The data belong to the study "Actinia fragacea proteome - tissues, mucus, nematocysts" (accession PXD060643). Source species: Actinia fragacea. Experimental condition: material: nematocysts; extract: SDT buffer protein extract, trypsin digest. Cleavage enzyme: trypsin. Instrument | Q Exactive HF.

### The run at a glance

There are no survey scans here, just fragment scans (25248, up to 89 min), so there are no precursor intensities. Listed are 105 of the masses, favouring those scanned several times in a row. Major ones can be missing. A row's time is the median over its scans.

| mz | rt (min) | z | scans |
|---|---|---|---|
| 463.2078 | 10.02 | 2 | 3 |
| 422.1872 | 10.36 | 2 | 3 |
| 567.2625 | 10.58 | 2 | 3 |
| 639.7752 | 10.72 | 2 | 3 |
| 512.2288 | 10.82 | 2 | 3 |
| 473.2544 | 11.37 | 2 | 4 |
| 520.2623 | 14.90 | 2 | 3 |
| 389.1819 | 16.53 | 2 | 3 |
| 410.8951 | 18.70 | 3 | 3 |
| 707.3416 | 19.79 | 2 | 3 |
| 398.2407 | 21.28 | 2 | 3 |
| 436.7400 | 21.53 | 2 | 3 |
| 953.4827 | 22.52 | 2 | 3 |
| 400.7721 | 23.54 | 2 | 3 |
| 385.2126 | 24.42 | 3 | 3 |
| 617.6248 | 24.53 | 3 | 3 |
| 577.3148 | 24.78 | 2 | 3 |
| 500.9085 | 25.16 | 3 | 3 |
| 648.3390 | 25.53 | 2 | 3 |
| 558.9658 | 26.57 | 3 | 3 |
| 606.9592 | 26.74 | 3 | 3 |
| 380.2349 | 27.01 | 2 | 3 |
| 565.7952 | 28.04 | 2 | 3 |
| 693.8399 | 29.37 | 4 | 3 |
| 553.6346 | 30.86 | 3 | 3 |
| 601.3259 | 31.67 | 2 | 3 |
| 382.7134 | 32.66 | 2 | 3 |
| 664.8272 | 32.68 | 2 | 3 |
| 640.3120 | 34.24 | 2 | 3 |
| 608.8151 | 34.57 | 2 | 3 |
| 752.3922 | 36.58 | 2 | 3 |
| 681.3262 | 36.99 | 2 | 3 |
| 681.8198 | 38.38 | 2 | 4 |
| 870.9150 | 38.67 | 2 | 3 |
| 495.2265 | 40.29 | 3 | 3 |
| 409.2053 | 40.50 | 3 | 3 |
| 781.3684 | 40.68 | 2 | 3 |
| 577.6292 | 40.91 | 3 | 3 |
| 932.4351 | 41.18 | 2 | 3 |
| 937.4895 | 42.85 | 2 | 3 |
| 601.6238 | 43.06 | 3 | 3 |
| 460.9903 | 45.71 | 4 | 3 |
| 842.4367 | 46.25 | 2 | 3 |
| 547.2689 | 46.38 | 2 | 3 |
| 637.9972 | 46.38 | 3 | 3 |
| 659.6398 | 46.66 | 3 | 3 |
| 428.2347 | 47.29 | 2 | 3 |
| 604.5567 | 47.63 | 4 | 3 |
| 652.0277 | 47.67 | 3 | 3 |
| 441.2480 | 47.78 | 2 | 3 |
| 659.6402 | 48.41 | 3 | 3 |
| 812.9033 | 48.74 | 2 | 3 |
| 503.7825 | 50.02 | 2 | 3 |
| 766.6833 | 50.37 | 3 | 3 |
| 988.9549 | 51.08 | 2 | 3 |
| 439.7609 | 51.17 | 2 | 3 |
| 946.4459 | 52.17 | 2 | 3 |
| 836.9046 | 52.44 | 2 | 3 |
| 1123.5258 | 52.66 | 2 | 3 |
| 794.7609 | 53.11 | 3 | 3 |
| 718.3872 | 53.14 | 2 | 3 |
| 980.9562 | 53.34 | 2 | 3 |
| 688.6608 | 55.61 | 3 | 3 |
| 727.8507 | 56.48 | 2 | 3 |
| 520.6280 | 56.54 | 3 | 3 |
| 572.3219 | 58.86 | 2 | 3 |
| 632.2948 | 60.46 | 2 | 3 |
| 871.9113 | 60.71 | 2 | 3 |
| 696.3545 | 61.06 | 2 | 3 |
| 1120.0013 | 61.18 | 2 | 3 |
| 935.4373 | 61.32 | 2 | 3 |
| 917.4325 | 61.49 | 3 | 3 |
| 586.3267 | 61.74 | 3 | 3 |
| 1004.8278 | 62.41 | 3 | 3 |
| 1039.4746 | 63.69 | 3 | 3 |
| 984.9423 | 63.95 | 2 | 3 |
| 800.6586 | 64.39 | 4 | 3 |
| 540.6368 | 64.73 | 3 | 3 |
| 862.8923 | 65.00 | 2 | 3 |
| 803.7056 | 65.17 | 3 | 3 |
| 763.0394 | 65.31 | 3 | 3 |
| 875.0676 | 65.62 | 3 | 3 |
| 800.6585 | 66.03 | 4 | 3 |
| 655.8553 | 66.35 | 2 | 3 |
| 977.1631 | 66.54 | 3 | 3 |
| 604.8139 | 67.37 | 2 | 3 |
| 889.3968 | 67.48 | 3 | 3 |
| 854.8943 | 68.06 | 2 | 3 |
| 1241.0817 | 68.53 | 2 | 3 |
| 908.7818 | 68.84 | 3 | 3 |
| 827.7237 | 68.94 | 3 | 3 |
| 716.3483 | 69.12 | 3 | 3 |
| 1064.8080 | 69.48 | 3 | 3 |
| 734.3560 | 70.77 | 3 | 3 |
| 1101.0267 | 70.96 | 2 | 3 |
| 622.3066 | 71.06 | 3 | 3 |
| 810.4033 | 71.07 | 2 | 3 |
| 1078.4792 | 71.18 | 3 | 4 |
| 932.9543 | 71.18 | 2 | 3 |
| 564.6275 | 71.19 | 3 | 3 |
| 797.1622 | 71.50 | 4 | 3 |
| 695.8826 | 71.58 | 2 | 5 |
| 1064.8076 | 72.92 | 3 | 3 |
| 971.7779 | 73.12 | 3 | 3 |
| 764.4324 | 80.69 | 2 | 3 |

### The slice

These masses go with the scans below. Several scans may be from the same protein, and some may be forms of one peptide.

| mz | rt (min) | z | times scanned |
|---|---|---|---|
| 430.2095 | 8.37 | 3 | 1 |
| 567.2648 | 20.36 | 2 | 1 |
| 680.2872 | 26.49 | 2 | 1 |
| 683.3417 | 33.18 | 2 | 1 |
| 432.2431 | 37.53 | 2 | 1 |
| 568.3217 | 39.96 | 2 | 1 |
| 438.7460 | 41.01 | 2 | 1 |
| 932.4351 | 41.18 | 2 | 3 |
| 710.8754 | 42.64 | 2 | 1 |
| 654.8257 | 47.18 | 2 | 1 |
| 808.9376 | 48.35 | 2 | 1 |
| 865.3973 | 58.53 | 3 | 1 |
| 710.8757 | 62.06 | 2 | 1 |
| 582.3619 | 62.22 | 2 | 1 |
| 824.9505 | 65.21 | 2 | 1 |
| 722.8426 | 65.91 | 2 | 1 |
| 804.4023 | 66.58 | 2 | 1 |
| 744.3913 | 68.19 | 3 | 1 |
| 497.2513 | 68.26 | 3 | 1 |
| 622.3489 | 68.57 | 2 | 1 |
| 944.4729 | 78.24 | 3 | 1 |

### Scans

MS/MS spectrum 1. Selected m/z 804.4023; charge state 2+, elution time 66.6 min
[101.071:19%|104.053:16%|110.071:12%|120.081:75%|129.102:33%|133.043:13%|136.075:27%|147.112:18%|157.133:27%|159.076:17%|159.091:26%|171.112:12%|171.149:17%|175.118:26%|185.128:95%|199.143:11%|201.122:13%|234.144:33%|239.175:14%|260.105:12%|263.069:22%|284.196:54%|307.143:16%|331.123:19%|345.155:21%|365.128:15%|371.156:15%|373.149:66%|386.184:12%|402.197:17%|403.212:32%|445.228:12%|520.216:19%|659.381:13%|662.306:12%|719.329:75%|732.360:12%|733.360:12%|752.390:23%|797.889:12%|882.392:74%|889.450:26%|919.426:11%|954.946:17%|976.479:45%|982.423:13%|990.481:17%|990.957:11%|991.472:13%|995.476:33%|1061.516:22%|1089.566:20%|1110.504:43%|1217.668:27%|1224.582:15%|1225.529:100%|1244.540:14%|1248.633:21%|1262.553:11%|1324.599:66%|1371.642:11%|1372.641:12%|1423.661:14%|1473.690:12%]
Call: LAVVDDLYGMQPMR [near certain, 99%]
Source protein: Asparagine synthetase [glutamine-hydrolyzing] (LOC116301825, A0A6P8IIX7, Actinia tenebrosa)
What each peak is: 101.07 imm(Q), 104.05 imm(M), 136.08 imm(Y), 157.13 a2, 171.11 internal AV, 171.15 internal VV-CO, 175.12 y1, 185.13 b2, 199.14 internal VV, 260.11 internal MQ, 284.20 b3, 386.18 y3-NH3, 403.21 y3, 662.31 y5, 719.33 y6, 882.39 y7, 995.48 y8, 1110.50 y9, 1225.53 y10, 1324.60 y11, 1423.66 y12

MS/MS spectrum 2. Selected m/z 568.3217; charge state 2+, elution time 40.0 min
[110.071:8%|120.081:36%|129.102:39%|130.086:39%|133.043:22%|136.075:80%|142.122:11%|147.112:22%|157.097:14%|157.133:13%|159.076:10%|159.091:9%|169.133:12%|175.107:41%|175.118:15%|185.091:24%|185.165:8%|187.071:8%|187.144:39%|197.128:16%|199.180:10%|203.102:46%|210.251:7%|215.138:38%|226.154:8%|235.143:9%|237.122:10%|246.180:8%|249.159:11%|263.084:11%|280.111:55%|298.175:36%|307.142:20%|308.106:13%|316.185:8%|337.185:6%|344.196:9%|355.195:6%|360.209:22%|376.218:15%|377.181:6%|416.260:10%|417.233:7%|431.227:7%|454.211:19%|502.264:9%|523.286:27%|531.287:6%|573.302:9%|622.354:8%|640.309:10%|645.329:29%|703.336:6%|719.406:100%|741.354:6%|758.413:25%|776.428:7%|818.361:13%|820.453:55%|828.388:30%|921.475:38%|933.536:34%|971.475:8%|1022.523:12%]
Call: TTITPVFSAAK [near certain, 99%]
Source protein: Cytochrome P450 3A4-like isoform X1 (LOC116290469, A0A6P8HCJ3, Actinia tenebrosa)
What each peak is: 120.08 imm(F), 129.10 y1-H2O, 130.09 y1-NH3, 147.11 y1, 159.08 internal SA, 169.13 internal PV-CO, 175.11 a2, 185.09 b2-H2O, 187.14 internal TI-CO, 197.13 internal PV, 203.10 b2, 215.14 internal TI, 298.18 b3-H2O, 316.19 b3, 344.20 internal PVF, 360.21 y7 2+, 376.22 y4, 377.18 internal FSAA, 417.23 b4, 431.23 internal PVFS, 502.26 internal PVFSA, 523.29 y5, 573.30 internal PVFSAA, 622.35 y6, 719.41 y7, 820.45 y8, 933.54 y9

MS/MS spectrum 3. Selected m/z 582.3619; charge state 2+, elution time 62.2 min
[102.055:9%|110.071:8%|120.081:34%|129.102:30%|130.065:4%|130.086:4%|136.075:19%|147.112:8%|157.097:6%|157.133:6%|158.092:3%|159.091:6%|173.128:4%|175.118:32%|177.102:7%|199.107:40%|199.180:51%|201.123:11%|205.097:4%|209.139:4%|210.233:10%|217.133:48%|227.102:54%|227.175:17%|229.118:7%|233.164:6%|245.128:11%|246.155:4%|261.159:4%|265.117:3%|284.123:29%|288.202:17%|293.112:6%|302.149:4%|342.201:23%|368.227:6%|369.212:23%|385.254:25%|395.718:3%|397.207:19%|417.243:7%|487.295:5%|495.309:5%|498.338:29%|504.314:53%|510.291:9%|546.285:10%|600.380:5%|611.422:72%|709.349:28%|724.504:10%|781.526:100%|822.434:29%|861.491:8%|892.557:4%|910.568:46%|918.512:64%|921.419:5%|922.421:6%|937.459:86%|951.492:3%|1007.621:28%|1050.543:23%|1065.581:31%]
Call: GVPEGIILPIR [near certain, 99%]
Source protein: C-1-tetrahydrofolate synthase, cytoplasmic (LOC116289095, A0A6P8HH08, Actinia tenebrosa)
What each peak is: 102.06 imm(E), 129.10 a2, 157.10 b2, 158.09 y1-NH3, 175.12 y1, 284.12 internal PEG, 288.20 y2, 368.23 y3-NH3, 385.25 y3, 397.21 internal PEGI, 495.31 y9-H2O 2+, 498.34 y4, 504.31 y9 2+, 510.29 internal PEGII, 611.42 y5, 724.50 y6, 781.53 y7, 892.56 y8-H2O, 910.57 y8, 1007.62 y9

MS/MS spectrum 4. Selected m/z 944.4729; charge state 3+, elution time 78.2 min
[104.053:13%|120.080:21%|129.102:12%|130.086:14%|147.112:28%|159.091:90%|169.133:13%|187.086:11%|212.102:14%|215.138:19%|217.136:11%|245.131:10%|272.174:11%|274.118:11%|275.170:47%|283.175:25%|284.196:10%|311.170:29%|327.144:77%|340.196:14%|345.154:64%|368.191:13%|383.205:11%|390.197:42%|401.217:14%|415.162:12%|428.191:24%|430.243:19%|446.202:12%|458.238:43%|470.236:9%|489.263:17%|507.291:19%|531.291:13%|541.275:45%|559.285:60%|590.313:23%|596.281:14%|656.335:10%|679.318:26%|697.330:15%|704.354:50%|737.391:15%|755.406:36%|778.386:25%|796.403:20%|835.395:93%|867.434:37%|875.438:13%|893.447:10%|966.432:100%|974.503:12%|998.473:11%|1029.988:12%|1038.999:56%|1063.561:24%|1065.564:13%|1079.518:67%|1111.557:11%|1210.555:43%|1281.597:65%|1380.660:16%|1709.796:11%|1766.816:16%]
Call: ASWITPVPGGVGPMTVAMLMMNTVDGAK [near certain, 99%]
Source protein: C-1-tetrahydrofolate synthase, cytoplasmic (LOC116289095, A0A6P8HH08, Actinia tenebrosa)
What each peak is: 104.05 imm(M), 129.10 y1-H2O, 130.09 y1-NH3, 147.11 y1, 159.09 imm(W), 187.09 y4-NH3 2+, 212.10 internal PGG, 215.14 internal IT, 217.14 internal ML-CO, 245.13 internal ML, 274.12 internal SW, 275.17 y3, 311.17 internal VPGG, 327.14 b3-H2O, 345.15 b3, 368.19 internal PGGVG, 383.21 internal WIT-H2O, 390.20 y4, 401.22 internal WIT, 430.24 a4, 446.20 internal MNTV, 458.24 b4, 489.26 y5, 507.29 internal PVPGGV, 531.29 a5, 541.28 b5-H2O, 559.29 b5, 590.31 y6, 656.34 b6, 704.35 y7, 737.39 b7-H2O, 755.41 b7, 835.40 y8, 966.43 y9, 1029.99 y21-H2O 2+, 1039.00 y21 2+, 1065.56 b11, 1079.52 y10, 1210.56 y11, 1281.60 y12, 1380.66 y13, 1709.80 y16, 1766.82 y17

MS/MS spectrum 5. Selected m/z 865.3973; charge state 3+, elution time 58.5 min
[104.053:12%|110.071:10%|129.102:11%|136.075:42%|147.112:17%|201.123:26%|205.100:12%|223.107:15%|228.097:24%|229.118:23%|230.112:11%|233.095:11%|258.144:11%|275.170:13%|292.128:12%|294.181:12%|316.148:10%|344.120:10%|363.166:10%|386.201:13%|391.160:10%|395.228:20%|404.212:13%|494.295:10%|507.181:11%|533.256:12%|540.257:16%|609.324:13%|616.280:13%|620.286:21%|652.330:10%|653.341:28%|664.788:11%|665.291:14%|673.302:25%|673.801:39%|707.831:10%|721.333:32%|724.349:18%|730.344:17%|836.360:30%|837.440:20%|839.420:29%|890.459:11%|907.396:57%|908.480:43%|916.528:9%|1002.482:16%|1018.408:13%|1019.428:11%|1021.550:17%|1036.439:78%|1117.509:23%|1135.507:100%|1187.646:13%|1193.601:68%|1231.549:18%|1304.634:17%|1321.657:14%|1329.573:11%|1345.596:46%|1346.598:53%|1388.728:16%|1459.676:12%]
Call: no reliable match

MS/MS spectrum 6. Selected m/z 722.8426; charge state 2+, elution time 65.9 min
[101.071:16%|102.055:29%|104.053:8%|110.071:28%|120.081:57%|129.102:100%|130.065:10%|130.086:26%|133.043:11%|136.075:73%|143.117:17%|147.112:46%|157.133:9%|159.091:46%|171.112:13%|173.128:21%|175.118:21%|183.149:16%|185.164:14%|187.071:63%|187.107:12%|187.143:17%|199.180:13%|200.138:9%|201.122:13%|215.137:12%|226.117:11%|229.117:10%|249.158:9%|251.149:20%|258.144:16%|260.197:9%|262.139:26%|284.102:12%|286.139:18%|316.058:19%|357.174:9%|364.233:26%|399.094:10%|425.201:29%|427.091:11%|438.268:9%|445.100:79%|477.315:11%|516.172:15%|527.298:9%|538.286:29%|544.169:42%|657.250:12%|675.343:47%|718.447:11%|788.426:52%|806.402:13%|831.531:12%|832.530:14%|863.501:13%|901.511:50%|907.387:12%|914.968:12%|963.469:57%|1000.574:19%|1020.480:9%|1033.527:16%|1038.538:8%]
Call: C[Pyro-carbamidomethyl]DGEVILHLYDK [likely, 70%]; or something unlisted [long shot, 30%]
Source protein: Asparagine synthetase [glutamine-hydrolyzing] (LOC116301825, A0A6P8IIX7, Actinia tenebrosa), if the peptide is right
What each peak is: 102.06 imm(E), 110.07 imm(H), 129.10 y1-H2O, 130.09 y1-NH3, 136.08 imm(Y), 147.11 y1, 187.07 internal GE, 201.12 internal EV-CO, 229.12 internal EV, 251.15 internal LH, 262.14 y2, 286.14 internal GEV, 316.06 b3, 364.23 internal ILH, 425.20 y3, 427.09 b4-H2O, 445.10 b4, 477.32 internal ILHL, 516.17 a5, 527.30 internal LHLY, 538.29 y4, 544.17 b5, 657.25 b6, 675.34 y5, 788.43 y6, 901.51 y7, 907.39 b8, 1000.57 y8, 1020.48 b9

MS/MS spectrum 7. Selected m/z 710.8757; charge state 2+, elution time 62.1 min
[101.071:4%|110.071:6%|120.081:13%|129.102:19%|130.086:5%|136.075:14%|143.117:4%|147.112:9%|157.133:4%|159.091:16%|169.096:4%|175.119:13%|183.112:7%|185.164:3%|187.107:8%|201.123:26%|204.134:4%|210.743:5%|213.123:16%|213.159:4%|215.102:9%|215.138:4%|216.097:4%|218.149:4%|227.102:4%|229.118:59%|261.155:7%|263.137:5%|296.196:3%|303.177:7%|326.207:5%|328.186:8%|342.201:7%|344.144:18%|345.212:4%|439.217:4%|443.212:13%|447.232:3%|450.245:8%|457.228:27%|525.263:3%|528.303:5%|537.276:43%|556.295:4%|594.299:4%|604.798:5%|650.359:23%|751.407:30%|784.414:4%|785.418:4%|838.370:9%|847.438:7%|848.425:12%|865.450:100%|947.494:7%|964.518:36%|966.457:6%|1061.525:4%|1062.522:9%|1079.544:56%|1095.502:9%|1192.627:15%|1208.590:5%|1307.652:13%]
Call: LDIDVNTISFQR [near certain, 99%]
Source protein: C-1-tetrahydrofolate synthase, cytoplasmic (LOC116289095, A0A6P8HH08, Actinia tenebrosa)
What each peak is: 101.07 imm(Q), 120.08 imm(F), 175.12 y1, 187.11 internal DV-CO, 201.12 a2, 215.10 internal DV, 215.14 internal TI, 216.10 internal NT, 229.12 b2, 303.18 y2, 328.19 internal IDV, 342.20 b3, 344.14 internal DID, 439.22 b4-H2O, 443.21 internal DIDV, 450.25 y3, 457.23 b4, 528.30 a5, 537.28 y4, 556.30 b5, 650.36 y5, 751.41 y6, 847.44 y7-H2O, 848.43 y7-NH3, 865.45 y7, 947.49 y8-NH3, 964.52 y8, 1061.53 y9-H2O, 1062.52 y9-NH3, 1079.54 y9, 1192.63 y10, 1307.65 y11

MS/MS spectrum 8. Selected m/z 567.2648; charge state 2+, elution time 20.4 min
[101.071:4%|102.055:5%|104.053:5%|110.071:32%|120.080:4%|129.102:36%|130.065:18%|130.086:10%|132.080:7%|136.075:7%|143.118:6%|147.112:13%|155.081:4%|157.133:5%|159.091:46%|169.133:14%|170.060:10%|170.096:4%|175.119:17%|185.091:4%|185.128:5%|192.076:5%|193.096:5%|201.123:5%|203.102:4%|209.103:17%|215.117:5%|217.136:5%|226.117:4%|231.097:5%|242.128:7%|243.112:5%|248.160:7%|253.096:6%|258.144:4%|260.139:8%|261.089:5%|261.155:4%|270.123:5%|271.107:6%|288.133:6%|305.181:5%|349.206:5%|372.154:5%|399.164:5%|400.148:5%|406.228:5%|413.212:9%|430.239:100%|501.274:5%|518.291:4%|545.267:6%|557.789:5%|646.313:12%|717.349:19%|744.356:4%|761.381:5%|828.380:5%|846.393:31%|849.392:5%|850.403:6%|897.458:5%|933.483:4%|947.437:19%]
Call: WTEATDPSAR [near certain, 99%]
Source protein: Asparagine synthetase [glutamine-hydrolyzing] (LOC116301825, A0A6P8IIX7, Actinia tenebrosa)
What each peak is: 102.06 imm(E), 159.09 imm(W), 175.12 y1, 185.09 internal PS, 203.10 internal TE-CO, 231.10 internal TE, 260.14 a2, 270.12 b2-H2O, 288.13 b2, 399.16 b3-H2O, 413.21 y4-NH3, 430.24 y4, 545.27 y5, 646.31 y6, 717.35 y7, 828.38 y8-H2O, 846.39 y8, 947.44 y9

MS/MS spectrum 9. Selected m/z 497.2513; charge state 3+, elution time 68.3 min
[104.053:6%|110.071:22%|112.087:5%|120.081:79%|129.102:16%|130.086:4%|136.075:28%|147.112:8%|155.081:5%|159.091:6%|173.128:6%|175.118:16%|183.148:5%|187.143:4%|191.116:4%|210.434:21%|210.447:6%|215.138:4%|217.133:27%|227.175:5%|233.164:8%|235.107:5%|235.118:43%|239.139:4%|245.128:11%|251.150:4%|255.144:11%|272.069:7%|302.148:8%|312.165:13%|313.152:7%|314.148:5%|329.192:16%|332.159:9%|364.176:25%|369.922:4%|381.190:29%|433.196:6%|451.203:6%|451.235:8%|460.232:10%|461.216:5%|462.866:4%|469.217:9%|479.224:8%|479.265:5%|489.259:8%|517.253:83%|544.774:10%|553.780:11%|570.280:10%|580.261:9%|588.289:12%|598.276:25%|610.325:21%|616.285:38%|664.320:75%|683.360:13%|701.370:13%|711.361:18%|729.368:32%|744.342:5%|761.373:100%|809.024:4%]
Call: HPFSFLPFGMGPR [near certain, 99%]
Source protein: Cytochrome P450 3A4-like isoform X1 (LOC116290469, A0A6P8HCJ3, Actinia tenebrosa)
What each peak is: 104.05 imm(M), 110.07 imm(H), 112.09 imm(R-NH3), 120.08 imm(F), 155.08 internal GP, 175.12 y1, 217.13 internal PF-CO, 235.11 internal FS, 235.12 b2, 245.13 internal PF, 255.14 y2-NH3, 302.15 internal PFG, 312.17 y3-NH3, 314.15 internal PFS-H2O, 329.19 y3, 332.16 internal PFS, 364.18 b3-H2O, 381.19 y7 2+, 451.20 b4-H2O, 460.23 y4, 469.22 b4, 479.22 internal PFSF, 517.25 y5, 588.29 a5, 598.28 b5-H2O, 616.29 b5, 664.32 y6, 701.37 a6, 711.36 b6-H2O, 729.37 b6, 744.34 y7-NH3, 761.37 y7

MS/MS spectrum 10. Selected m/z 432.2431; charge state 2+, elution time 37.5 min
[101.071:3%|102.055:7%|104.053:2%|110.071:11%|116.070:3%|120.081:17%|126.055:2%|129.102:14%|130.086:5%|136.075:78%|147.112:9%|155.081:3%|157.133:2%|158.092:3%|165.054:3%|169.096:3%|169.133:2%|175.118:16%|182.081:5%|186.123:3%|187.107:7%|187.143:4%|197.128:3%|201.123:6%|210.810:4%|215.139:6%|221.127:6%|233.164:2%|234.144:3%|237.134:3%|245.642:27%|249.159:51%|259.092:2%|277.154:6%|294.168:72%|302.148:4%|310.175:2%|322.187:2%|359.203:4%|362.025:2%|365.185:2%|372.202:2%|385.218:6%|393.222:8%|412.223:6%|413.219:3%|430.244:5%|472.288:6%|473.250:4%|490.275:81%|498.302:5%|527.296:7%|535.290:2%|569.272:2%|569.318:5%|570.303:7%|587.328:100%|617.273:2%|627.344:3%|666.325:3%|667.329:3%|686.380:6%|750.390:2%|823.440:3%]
Call: LYPPAFR [near certain, 99%]
Source protein: Cytochrome P450 3A4-like isoform X1 (LOC116290469, A0A6P8HCJ3, Actinia tenebrosa)
What each peak is: 120.08 imm(F), 136.08 imm(Y), 158.09 y1-NH3, 169.10 internal PA, 175.12 y1, 245.64 y4 2+, 249.16 a2, 277.15 b2, 294.17 y5 2+, 322.19 y2, 393.22 y3, 413.22 internal PPAF, 473.25 y4-NH3, 490.28 y4, 570.30 y5-NH3, 587.33 y5, 750.39 y6
Probable second peptide in the scan: LEEVHVDIPSR (3+), giving 359.20 y3, 472.29 y4, 686.38 y6, 823.44 y7

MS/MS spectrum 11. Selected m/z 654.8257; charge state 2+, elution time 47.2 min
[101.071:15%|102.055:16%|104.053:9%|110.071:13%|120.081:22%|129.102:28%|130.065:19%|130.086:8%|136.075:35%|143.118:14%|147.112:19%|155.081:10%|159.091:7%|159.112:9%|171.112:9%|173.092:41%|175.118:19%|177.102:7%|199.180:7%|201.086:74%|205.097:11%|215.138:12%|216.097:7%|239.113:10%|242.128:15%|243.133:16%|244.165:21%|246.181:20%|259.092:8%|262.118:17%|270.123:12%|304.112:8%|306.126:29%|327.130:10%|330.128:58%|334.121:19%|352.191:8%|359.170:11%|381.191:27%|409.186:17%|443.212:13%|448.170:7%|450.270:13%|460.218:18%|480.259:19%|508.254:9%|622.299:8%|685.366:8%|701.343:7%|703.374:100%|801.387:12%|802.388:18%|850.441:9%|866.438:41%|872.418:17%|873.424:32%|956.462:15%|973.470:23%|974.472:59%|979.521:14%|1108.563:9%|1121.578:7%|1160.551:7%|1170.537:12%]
Call: AEELYPFNTPK [near certain, 99%]
Source protein: Asparagine synthetase [glutamine-hydrolyzing] (LOC116301825, A0A6P8IIX7, Actinia tenebrosa)
What each peak is: 102.06 imm(E), 120.08 imm(F), 129.10 y1-H2O, 130.09 y1-NH3, 136.08 imm(Y), 147.11 y1, 173.09 a2, 201.09 b2, 244.17 y2, 330.13 b3, 352.19 y6 2+, 359.17 internal PFN, 443.21 b4, 460.22 internal PFNT, 685.37 y6-H2O, 703.37 y6, 866.44 y7, 979.52 y8, 1108.56 y9

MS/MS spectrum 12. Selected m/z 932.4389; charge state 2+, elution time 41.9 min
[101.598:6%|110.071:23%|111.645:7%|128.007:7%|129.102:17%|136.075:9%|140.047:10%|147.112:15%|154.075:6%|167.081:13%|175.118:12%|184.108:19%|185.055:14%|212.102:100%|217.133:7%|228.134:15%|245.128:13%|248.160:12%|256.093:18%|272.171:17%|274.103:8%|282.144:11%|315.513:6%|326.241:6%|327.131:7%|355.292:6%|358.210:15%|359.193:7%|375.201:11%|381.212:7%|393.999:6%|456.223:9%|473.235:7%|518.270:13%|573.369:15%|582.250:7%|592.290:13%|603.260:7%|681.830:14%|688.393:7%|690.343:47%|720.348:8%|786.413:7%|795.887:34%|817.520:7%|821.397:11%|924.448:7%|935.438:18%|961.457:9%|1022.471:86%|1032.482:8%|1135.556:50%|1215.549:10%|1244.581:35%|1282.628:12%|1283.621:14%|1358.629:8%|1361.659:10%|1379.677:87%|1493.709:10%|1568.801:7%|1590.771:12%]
Call: DSAPNPFLSNTQSEQTK [near certain, 99%]
Source protein: Epsin-2-like (LOC116299297, A0A6P8ICZ3, Actinia tenebrosa)
What each peak is: 129.10 y1-H2O, 147.11 y1, 184.11 internal PN-CO, 185.06 b2-H2O, 212.10 internal PN, 217.13 internal PF-CO, 245.13 internal PF, 248.16 y2, 256.09 b3-H2O, 274.10 b3, 358.21 y3-H2O, 359.19 y3-NH3, 456.22 internal PNPF, 582.25 b6, 592.29 y5, 681.83 y12-NH3 2+, 690.34 y12 2+, 720.35 y6, 795.89 y14 2+, 821.40 y7, 935.44 y8, 1022.47 y9, 1135.56 y10, 1282.63 y11, 1283.62 y11 isotope, 1361.66 y12-H2O, 1379.68 y12, 1493.71 y13, 1590.77 y14

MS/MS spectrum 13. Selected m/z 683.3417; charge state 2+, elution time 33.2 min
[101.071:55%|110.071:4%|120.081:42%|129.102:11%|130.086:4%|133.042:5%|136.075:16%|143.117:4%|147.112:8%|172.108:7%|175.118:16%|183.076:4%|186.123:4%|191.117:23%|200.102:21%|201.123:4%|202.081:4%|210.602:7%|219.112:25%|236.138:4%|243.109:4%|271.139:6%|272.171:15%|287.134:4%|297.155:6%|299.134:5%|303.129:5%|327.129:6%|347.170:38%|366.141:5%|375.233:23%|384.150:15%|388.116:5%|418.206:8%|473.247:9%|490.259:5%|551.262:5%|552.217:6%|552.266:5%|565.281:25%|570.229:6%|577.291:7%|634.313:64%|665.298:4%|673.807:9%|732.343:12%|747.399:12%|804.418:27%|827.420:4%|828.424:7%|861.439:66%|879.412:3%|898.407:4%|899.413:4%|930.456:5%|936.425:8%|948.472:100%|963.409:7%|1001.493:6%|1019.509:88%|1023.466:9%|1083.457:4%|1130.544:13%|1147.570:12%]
Call: FAQASGGIGSDSLR [near certain, 99%]
Source protein: Epsin-2-like (LOC116299297, A0A6P8ICZ3, Actinia tenebrosa)
What each peak is: 101.07 imm(Q), 120.08 imm(F), 172.11 internal AQ-CO, 175.12 y1, 191.12 a2, 200.10 internal AQ, 201.12 internal SL, 202.08 internal SGG, 219.11 b2, 271.14 internal AQA, 287.13 internal QAS, 347.17 b3, 375.23 y3, 418.21 b4, 490.26 y4, 565.28 y12-H2O 2+, 577.29 y5, 634.31 y6, 747.40 y7, 804.42 y8, 861.44 y9, 930.46 y10-H2O, 948.47 y10, 1001.49 y11-H2O, 1019.51 y11, 1130.54 y12-NH3, 1147.57 y12

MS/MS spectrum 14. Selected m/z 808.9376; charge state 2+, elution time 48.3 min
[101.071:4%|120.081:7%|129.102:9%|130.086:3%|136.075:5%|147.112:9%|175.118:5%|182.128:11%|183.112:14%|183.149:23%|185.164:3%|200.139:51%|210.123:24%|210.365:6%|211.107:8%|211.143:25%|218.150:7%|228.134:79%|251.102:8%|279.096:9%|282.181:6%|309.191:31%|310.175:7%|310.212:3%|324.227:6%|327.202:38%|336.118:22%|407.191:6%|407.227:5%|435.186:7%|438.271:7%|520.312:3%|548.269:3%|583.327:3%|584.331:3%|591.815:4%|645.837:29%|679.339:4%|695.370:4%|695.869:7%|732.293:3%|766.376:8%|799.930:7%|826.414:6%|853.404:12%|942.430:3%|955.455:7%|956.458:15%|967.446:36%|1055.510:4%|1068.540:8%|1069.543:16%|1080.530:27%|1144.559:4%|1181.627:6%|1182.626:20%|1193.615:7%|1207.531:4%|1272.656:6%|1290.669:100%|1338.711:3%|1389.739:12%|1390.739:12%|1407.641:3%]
Call: QVVPLINSSC[Carbamidomethyl]STLAK [near certain, 99%]
Source protein: Cytochrome P450 3A4-like isoform X1 (LOC116290469, A0A6P8HCJ3, Actinia tenebrosa)
What each peak is: 101.07 a1, 129.10 y1-H2O, 130.09 y1-NH3, 147.11 y1, 183.15 internal PL-CO, 200.14 a2, 210.12 b2-H2O, 211.11 b2-NH3, 211.14 internal PL, 218.15 y2, 228.13 b2, 309.19 b3-H2O, 310.18 b3-NH3, 310.21 internal VPL, 324.23 internal PLI, 327.20 b3, 407.23 b4-NH3, 438.27 internal PLIN, 520.31 b5-NH3, 645.84 y12 2+, 679.34 y6, 695.37 y13 2+, 766.38 y7, 799.93 parent-H2O 2+, 853.40 y8, 967.45 y9, 1080.53 y10, 1193.62 y11, 1272.66 y12-H2O, 1290.67 y12, 1389.74 y13, 1390.74 y13 isotope
Probable second peptide in the scan: DYGVLLENEGHTLR (2+), giving 175.12 y1, 279.10 b2, 336.12 b3, 435.19 b4, 548.27 b5, 583.33 y5, 826.41 y7, 955.46 y8, 1068.54 y9, 1181.63 y10

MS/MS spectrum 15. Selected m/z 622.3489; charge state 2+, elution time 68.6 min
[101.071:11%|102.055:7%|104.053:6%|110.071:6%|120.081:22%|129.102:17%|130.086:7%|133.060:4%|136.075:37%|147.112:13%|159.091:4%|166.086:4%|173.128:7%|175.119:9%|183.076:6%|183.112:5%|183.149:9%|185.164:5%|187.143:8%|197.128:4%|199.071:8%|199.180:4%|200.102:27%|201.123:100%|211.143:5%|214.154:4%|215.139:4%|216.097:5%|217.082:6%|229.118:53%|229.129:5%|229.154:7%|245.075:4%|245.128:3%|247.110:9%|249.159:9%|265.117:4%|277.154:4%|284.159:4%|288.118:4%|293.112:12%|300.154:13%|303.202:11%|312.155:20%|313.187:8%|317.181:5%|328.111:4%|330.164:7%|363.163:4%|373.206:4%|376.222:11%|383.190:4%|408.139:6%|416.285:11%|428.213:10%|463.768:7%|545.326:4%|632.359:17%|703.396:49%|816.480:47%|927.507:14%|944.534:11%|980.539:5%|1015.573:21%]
Call: DIAQLASEIGVK [near certain, 99%]
Source protein: C-1-tetrahydrofolate synthase, cytoplasmic (LOC116289095, A0A6P8HH08, Actinia tenebrosa)
What each peak is: 101.07 imm(Q), 102.06 imm(E), 129.10 y1-H2O, 130.09 y1-NH3, 147.11 y1, 199.07 internal SE-H2O, 200.10 internal AQ, 201.12 a2, 217.08 internal SE, 229.12 b2, 229.15 y2-NH3, 288.12 internal ASE, 300.15 b3, 303.20 y3, 312.16 internal SEI-H2O, 313.19 internal IAQ, 330.16 internal SEI, 416.29 y4, 428.21 b4, 463.77 y9-H2O 2+, 545.33 y5, 632.36 y6, 703.40 y7, 816.48 y8, 927.51 y9-NH3, 944.53 y9, 1015.57 y10

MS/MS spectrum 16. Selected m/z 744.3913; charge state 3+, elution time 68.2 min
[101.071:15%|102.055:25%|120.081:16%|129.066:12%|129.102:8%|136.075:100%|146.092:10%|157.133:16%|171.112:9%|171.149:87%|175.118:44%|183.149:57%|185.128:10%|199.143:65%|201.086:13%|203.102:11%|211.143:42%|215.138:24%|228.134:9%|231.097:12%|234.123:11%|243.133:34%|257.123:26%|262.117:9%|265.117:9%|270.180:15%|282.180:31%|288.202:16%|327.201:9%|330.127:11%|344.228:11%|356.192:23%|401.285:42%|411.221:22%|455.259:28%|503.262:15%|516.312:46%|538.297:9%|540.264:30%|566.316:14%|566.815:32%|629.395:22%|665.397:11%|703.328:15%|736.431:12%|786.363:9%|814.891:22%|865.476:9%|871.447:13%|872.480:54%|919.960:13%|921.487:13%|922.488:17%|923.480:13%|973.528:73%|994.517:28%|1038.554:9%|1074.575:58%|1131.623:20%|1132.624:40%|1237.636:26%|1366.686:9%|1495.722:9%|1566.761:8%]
Call: VVAGQPLAEEYTTENLDLIR [near certain, 99%]
Source protein: C-1-tetrahydrofolate synthase, cytoplasmic (LOC116289095, A0A6P8HH08, Actinia tenebrosa)
What each peak is: 101.07 imm(Q), 102.06 imm(E), 129.07 internal AG, 136.08 imm(Y), 157.13 internal LA-CO, 171.11 internal VA, 171.15 a2, 175.12 y1, 183.15 internal PL-CO, 185.13 internal LA, 199.14 b2, 201.09 internal AE, 203.10 internal TT, 211.14 internal PL, 228.13 internal NL, 231.10 internal TE, 257.12 internal AGQ, 265.12 internal YT, 270.18 b3, 282.18 internal PLA, 288.20 y2, 327.20 b4, 330.13 internal AEE, 356.19 internal VAGQ, 401.29 y3, 411.22 internal PLAE, 455.26 b5, 516.31 y4, 540.26 internal PLAEE, 629.40 y5, 665.40 b7, 703.33 internal PLAEEY, 736.43 b8, 865.48 b9, 872.48 y7, 973.53 y8, 994.52 b10, 1074.58 y9, 1237.64 y10, 1366.69 y11, 1495.72 y12, 1566.76 y13

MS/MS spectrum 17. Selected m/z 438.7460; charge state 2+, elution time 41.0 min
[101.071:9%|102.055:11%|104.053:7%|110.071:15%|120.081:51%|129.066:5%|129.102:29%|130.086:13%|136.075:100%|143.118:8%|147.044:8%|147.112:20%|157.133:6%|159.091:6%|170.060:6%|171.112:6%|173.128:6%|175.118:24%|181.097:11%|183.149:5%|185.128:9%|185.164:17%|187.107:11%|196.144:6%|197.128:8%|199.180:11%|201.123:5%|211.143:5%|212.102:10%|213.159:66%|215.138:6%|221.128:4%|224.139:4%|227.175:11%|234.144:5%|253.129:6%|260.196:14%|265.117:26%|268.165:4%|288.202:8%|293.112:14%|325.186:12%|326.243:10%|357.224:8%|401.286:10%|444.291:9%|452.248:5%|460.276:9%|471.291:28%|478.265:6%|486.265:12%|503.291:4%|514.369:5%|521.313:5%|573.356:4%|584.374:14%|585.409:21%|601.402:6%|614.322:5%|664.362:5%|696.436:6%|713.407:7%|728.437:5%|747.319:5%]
Call: YELPNLK [near certain, 98%]
Source protein: ADP-ribosyl cyclase/cyclic ADP-ribose hydrolase-like (LOC116302620, A0A6P8IM00, Actinia tenebrosa)
What each peak is: 102.06 imm(E), 129.10 y1-H2O, 130.09 y1-NH3, 136.08 imm(Y), 147.11 y1, 260.20 y2, 265.12 a2, 293.11 b2, 325.19 internal LPN, 471.29 y4, 584.37 y5

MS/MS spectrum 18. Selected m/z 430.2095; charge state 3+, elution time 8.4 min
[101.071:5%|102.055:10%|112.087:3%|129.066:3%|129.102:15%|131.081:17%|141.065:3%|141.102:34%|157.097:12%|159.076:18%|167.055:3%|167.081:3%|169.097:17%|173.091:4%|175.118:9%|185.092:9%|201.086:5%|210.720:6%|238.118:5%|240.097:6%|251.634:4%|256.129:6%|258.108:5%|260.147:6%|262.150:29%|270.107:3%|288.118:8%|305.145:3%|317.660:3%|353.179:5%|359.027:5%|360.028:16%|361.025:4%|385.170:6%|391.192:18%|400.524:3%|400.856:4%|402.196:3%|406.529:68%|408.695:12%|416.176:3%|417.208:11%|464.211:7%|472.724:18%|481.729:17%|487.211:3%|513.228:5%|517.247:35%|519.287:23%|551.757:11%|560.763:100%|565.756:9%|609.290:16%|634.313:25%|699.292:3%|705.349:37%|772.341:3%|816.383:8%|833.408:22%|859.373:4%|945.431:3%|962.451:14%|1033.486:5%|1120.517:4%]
Call: APSAEQADKESR [near certain, 99%]
Source protein: Asparagine synthetase [glutamine-hydrolyzing] (LOC116301825, A0A6P8IIX7, Actinia tenebrosa)
What each peak is: 101.07 imm(Q), 102.06 imm(E), 112.09 imm(R-NH3), 131.08 internal SA-CO, 141.07 internal SA-H2O, 141.10 a2, 157.10 internal PS-CO, 159.08 internal SA, 167.08 internal PS-H2O, 169.10 b2, 173.09 internal AE-CO, 175.12 y1, 185.09 internal PS, 201.09 internal AE, 238.12 b3-H2O, 240.10 internal EQ-H2O, 251.63 y4-NH3 2+, 256.13 b3, 258.11 internal EQ, 260.15 y4 2+, 262.15 y2, 270.11 internal SAE-H2O, 288.12 internal SAE, 317.66 y5 2+, 353.18 y6 2+, 385.17 internal PSAE, 391.19 y3, 406.53 y11 3+, 408.70 y7-NH3 2+, 416.18 internal SAEQ, 417.21 y7 2+, 472.72 y8-H2O 2+, 481.73 y8 2+, 513.23 internal PSAEQ, 517.25 y9 2+, 519.29 y4, 551.76 y10-H2O 2+, 560.76 y10 2+, 609.29 y11 2+, 634.31 y5, 705.35 y6, 816.38 y7-NH3, 833.41 y7, 945.43 y8-NH3, 962.45 y8, 1033.49 y9, 1120.52 y10

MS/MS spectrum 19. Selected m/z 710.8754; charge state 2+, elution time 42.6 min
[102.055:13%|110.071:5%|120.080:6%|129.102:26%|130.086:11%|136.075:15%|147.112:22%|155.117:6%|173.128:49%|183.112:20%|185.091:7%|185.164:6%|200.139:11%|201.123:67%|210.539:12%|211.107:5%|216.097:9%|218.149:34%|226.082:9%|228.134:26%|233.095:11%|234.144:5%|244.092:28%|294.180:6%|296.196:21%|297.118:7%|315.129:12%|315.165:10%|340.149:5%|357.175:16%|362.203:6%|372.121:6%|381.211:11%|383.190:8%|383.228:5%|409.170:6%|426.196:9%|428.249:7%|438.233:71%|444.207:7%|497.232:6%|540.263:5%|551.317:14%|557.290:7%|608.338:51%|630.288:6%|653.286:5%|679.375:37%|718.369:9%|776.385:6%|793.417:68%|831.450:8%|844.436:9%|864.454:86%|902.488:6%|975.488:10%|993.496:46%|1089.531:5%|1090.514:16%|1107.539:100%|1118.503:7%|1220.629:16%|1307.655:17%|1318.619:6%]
Call: LSINEANAGIGYAK [near certain, 99%]
Source protein: Uncharacterized protein LOC116304709 (LOC116304709, A0A6P8ITK5, Actinia tenebrosa)
What each peak is: 102.06 imm(E), 129.10 y1-H2O, 130.09 y1-NH3, 136.08 imm(Y), 147.11 y1, 173.13 a2, 183.11 b2-H2O, 200.14 y2-H2O, 201.12 b2, 216.10 internal NE-CO, 218.15 y2, 226.08 internal NE-H2O, 228.13 internal IN, 244.09 internal NE, 296.20 b3-H2O, 297.12 internal NEA-H2O, 315.13 internal NEA, 315.17 internal SIN, 357.18 internal INE, 381.21 y3, 428.25 b4, 438.23 y4, 444.21 internal SINE, 540.26 b5-NH3, 551.32 y5, 557.29 b5, 608.34 y6, 679.38 y7, 776.39 y8-NH3, 793.42 y8, 864.45 y9, 975.49 y10-H2O, 993.50 y10, 1089.53 y11-H2O, 1090.51 y11-NH3, 1107.54 y11, 1220.63 y12, 1307.66 y13
Probable second peptide in the scan: EMEEALNELQSK (2+), giving 234.14 y2, 362.20 y3, 718.37 y6, 831.45 y7, 902.49 y8

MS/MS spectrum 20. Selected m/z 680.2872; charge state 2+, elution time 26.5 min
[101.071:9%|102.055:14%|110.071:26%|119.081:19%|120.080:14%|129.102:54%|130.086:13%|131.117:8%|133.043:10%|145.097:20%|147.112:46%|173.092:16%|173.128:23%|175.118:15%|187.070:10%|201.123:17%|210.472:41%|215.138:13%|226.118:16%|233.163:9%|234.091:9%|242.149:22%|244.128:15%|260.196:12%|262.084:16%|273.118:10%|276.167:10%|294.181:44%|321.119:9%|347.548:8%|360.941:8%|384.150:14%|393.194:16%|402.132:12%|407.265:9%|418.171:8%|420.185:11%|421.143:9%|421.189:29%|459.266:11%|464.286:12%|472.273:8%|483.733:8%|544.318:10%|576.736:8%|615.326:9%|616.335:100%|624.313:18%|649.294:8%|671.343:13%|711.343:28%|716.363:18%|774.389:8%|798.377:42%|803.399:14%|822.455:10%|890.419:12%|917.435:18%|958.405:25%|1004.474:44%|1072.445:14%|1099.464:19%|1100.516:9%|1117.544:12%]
Call: unknown

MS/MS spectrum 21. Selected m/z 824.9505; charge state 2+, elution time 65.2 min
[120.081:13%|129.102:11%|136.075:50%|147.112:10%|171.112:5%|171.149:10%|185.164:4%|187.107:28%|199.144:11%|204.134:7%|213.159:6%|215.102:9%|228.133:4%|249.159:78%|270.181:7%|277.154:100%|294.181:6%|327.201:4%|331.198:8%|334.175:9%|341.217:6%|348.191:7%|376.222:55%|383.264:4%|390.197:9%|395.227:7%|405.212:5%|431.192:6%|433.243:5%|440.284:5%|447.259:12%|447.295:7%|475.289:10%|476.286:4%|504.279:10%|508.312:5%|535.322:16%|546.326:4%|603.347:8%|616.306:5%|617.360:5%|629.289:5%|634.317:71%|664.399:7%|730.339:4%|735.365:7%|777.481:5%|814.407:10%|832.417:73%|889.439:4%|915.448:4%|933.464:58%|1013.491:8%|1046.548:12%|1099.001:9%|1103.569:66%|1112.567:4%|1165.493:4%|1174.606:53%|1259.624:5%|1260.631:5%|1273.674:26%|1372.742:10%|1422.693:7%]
Call: YIVVAGITPTPFGEGK [near certain, 99%]
Source protein: C-1-tetrahydrofolate synthase, cytoplasmic (LOC116289095, A0A6P8HH08, Actinia tenebrosa)
What each peak is: 120.08 imm(F), 129.10 y1-H2O, 136.08 imm(Y), 147.11 y1, 171.11 internal VA, 171.15 internal VV-CO, 185.16 internal IV-CO, 187.11 y2-NH3, 199.14 internal VV, 204.13 y2, 213.16 internal IV, 228.13 internal VAG, 249.16 a2, 270.18 internal VVA, 277.15 b2, 327.20 internal VVAG, 341.22 internal VAGI, 376.22 b3, 383.26 internal IVVA, 390.20 y4, 431.19 internal PFGE, 447.30 a4, 475.29 b4, 546.33 b5, 603.35 b6, 616.31 y6-H2O, 629.29 internal PTPFGE, 634.32 y6, 735.37 y7, 814.41 y8-H2O, 832.42 y8, 915.45 y9-H2O, 933.46 y9, 1046.55 y10, 1103.57 y11, 1174.61 y12, 1273.67 y13, 1372.74 y14

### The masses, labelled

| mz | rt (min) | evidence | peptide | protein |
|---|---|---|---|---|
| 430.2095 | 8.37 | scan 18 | APSAEQADKESR | Asparagine synthetase [glutamine-hydrolyzing] (A0A6P8IIX7) |
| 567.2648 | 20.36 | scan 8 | WTEATDPSAR | Asparagine synthetase [glutamine-hydrolyzing] (A0A6P8IIX7) |
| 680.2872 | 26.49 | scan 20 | not assigned | - |
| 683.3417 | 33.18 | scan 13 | FAQASGGIGSDSLR | Epsin-2-like (A0A6P8ICZ3) |
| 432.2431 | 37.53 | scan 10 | LYPPAFR | Cytochrome P450 3A4-like isoform X1 (A0A6P8HCJ3) |
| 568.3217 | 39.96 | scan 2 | TTITPVFSAAK | Cytochrome P450 3A4-like isoform X1 (A0A6P8HCJ3) |
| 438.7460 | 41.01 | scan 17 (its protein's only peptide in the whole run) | YELPNLK | ADP-ribosyl cyclase/cyclic ADP-ribose hydrolase-like (A0A6P8IM00) (rests on one peptide) |
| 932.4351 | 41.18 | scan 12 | DSAPNPFLSNTQSEQTK | Epsin-2-like (A0A6P8ICZ3) |
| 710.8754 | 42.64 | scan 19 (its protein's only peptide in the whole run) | LSINEANAGIGYAK | Uncharacterized protein LOC116304709 (A0A6P8ITK5) (rests on one peptide) |
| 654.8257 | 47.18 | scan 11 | AEELYPFNTPK | Asparagine synthetase [glutamine-hydrolyzing] (A0A6P8IIX7) |
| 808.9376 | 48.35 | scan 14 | QVVPLINSSC[Carbamidomethyl]STLAK | Cytochrome P450 3A4-like isoform X1 (A0A6P8HCJ3) |
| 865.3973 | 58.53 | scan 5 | not assigned | - |
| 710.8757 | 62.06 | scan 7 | LDIDVNTISFQR | C-1-tetrahydrofolate synthase, cytoplasmic (A0A6P8HH08) |
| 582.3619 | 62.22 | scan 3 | GVPEGIILPIR | C-1-tetrahydrofolate synthase, cytoplasmic (A0A6P8HH08) |
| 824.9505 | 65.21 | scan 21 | YIVVAGITPTPFGEGK | C-1-tetrahydrofolate synthase, cytoplasmic (A0A6P8HH08) |
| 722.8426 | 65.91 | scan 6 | C[Pyro-carbamidomethyl]DGEVILHLYDK (uncertain) | Asparagine synthetase [glutamine-hydrolyzing] (A0A6P8IIX7), if the peptide is right |
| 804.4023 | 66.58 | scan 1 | LAVVDDLYGMQPMR | Asparagine synthetase [glutamine-hydrolyzing] (A0A6P8IIX7) |
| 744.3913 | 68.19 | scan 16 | VVAGQPLAEEYTTENLDLIR | C-1-tetrahydrofolate synthase, cytoplasmic (A0A6P8HH08) |
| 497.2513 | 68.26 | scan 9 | HPFSFLPFGMGPR | Cytochrome P450 3A4-like isoform X1 (A0A6P8HCJ3) |
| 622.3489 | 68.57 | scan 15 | DIAQLASEIGVK | C-1-tetrahydrofolate synthase, cytoplasmic (A0A6P8HH08) |
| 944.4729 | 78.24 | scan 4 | ASWITPVPGGVGPMTVAMLMMNTVDGAK | C-1-tetrahydrofolate synthase, cytoplasmic (A0A6P8HH08) |

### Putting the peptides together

- Scans 1, 8, 11 and 18: 4 peptides of Asparagine synthetase [glutamine-hydrolyzing] (LOC116301825, A0A6P8IIX7, Actinia tenebrosa). These scans cover residues 49-62, 378-389, 501-511 and 541-550 of its 556 residues. Scan 6 may belong here too.
- Scans 2, 9, 10 and 14: 4 peptides of Cytochrome P450 3A4-like isoform X1 (LOC116290469, A0A6P8HCJ3, Actinia tenebrosa). These scans cover residues 141-151, 154-168, 379-385 and 441-453 of its 510 residues.
- Scans 3, 4, 7, 15, 16 and 21: 6 peptides of C-1-tetrahydrofolate synthase, cytoplasmic (LOC116289095, A0A6P8HH08, Actinia tenebrosa). These scans cover residues 266-293, 331-342, 372-387, 522-533, 714-733 and 880-890 of its 936 residues.
- Scans 12 and 13: 2 peptides of Epsin-2-like (LOC116299297, A0A6P8ICZ3, Actinia tenebrosa). These scans cover residues 151-164 and 455-471 of its 536 residues.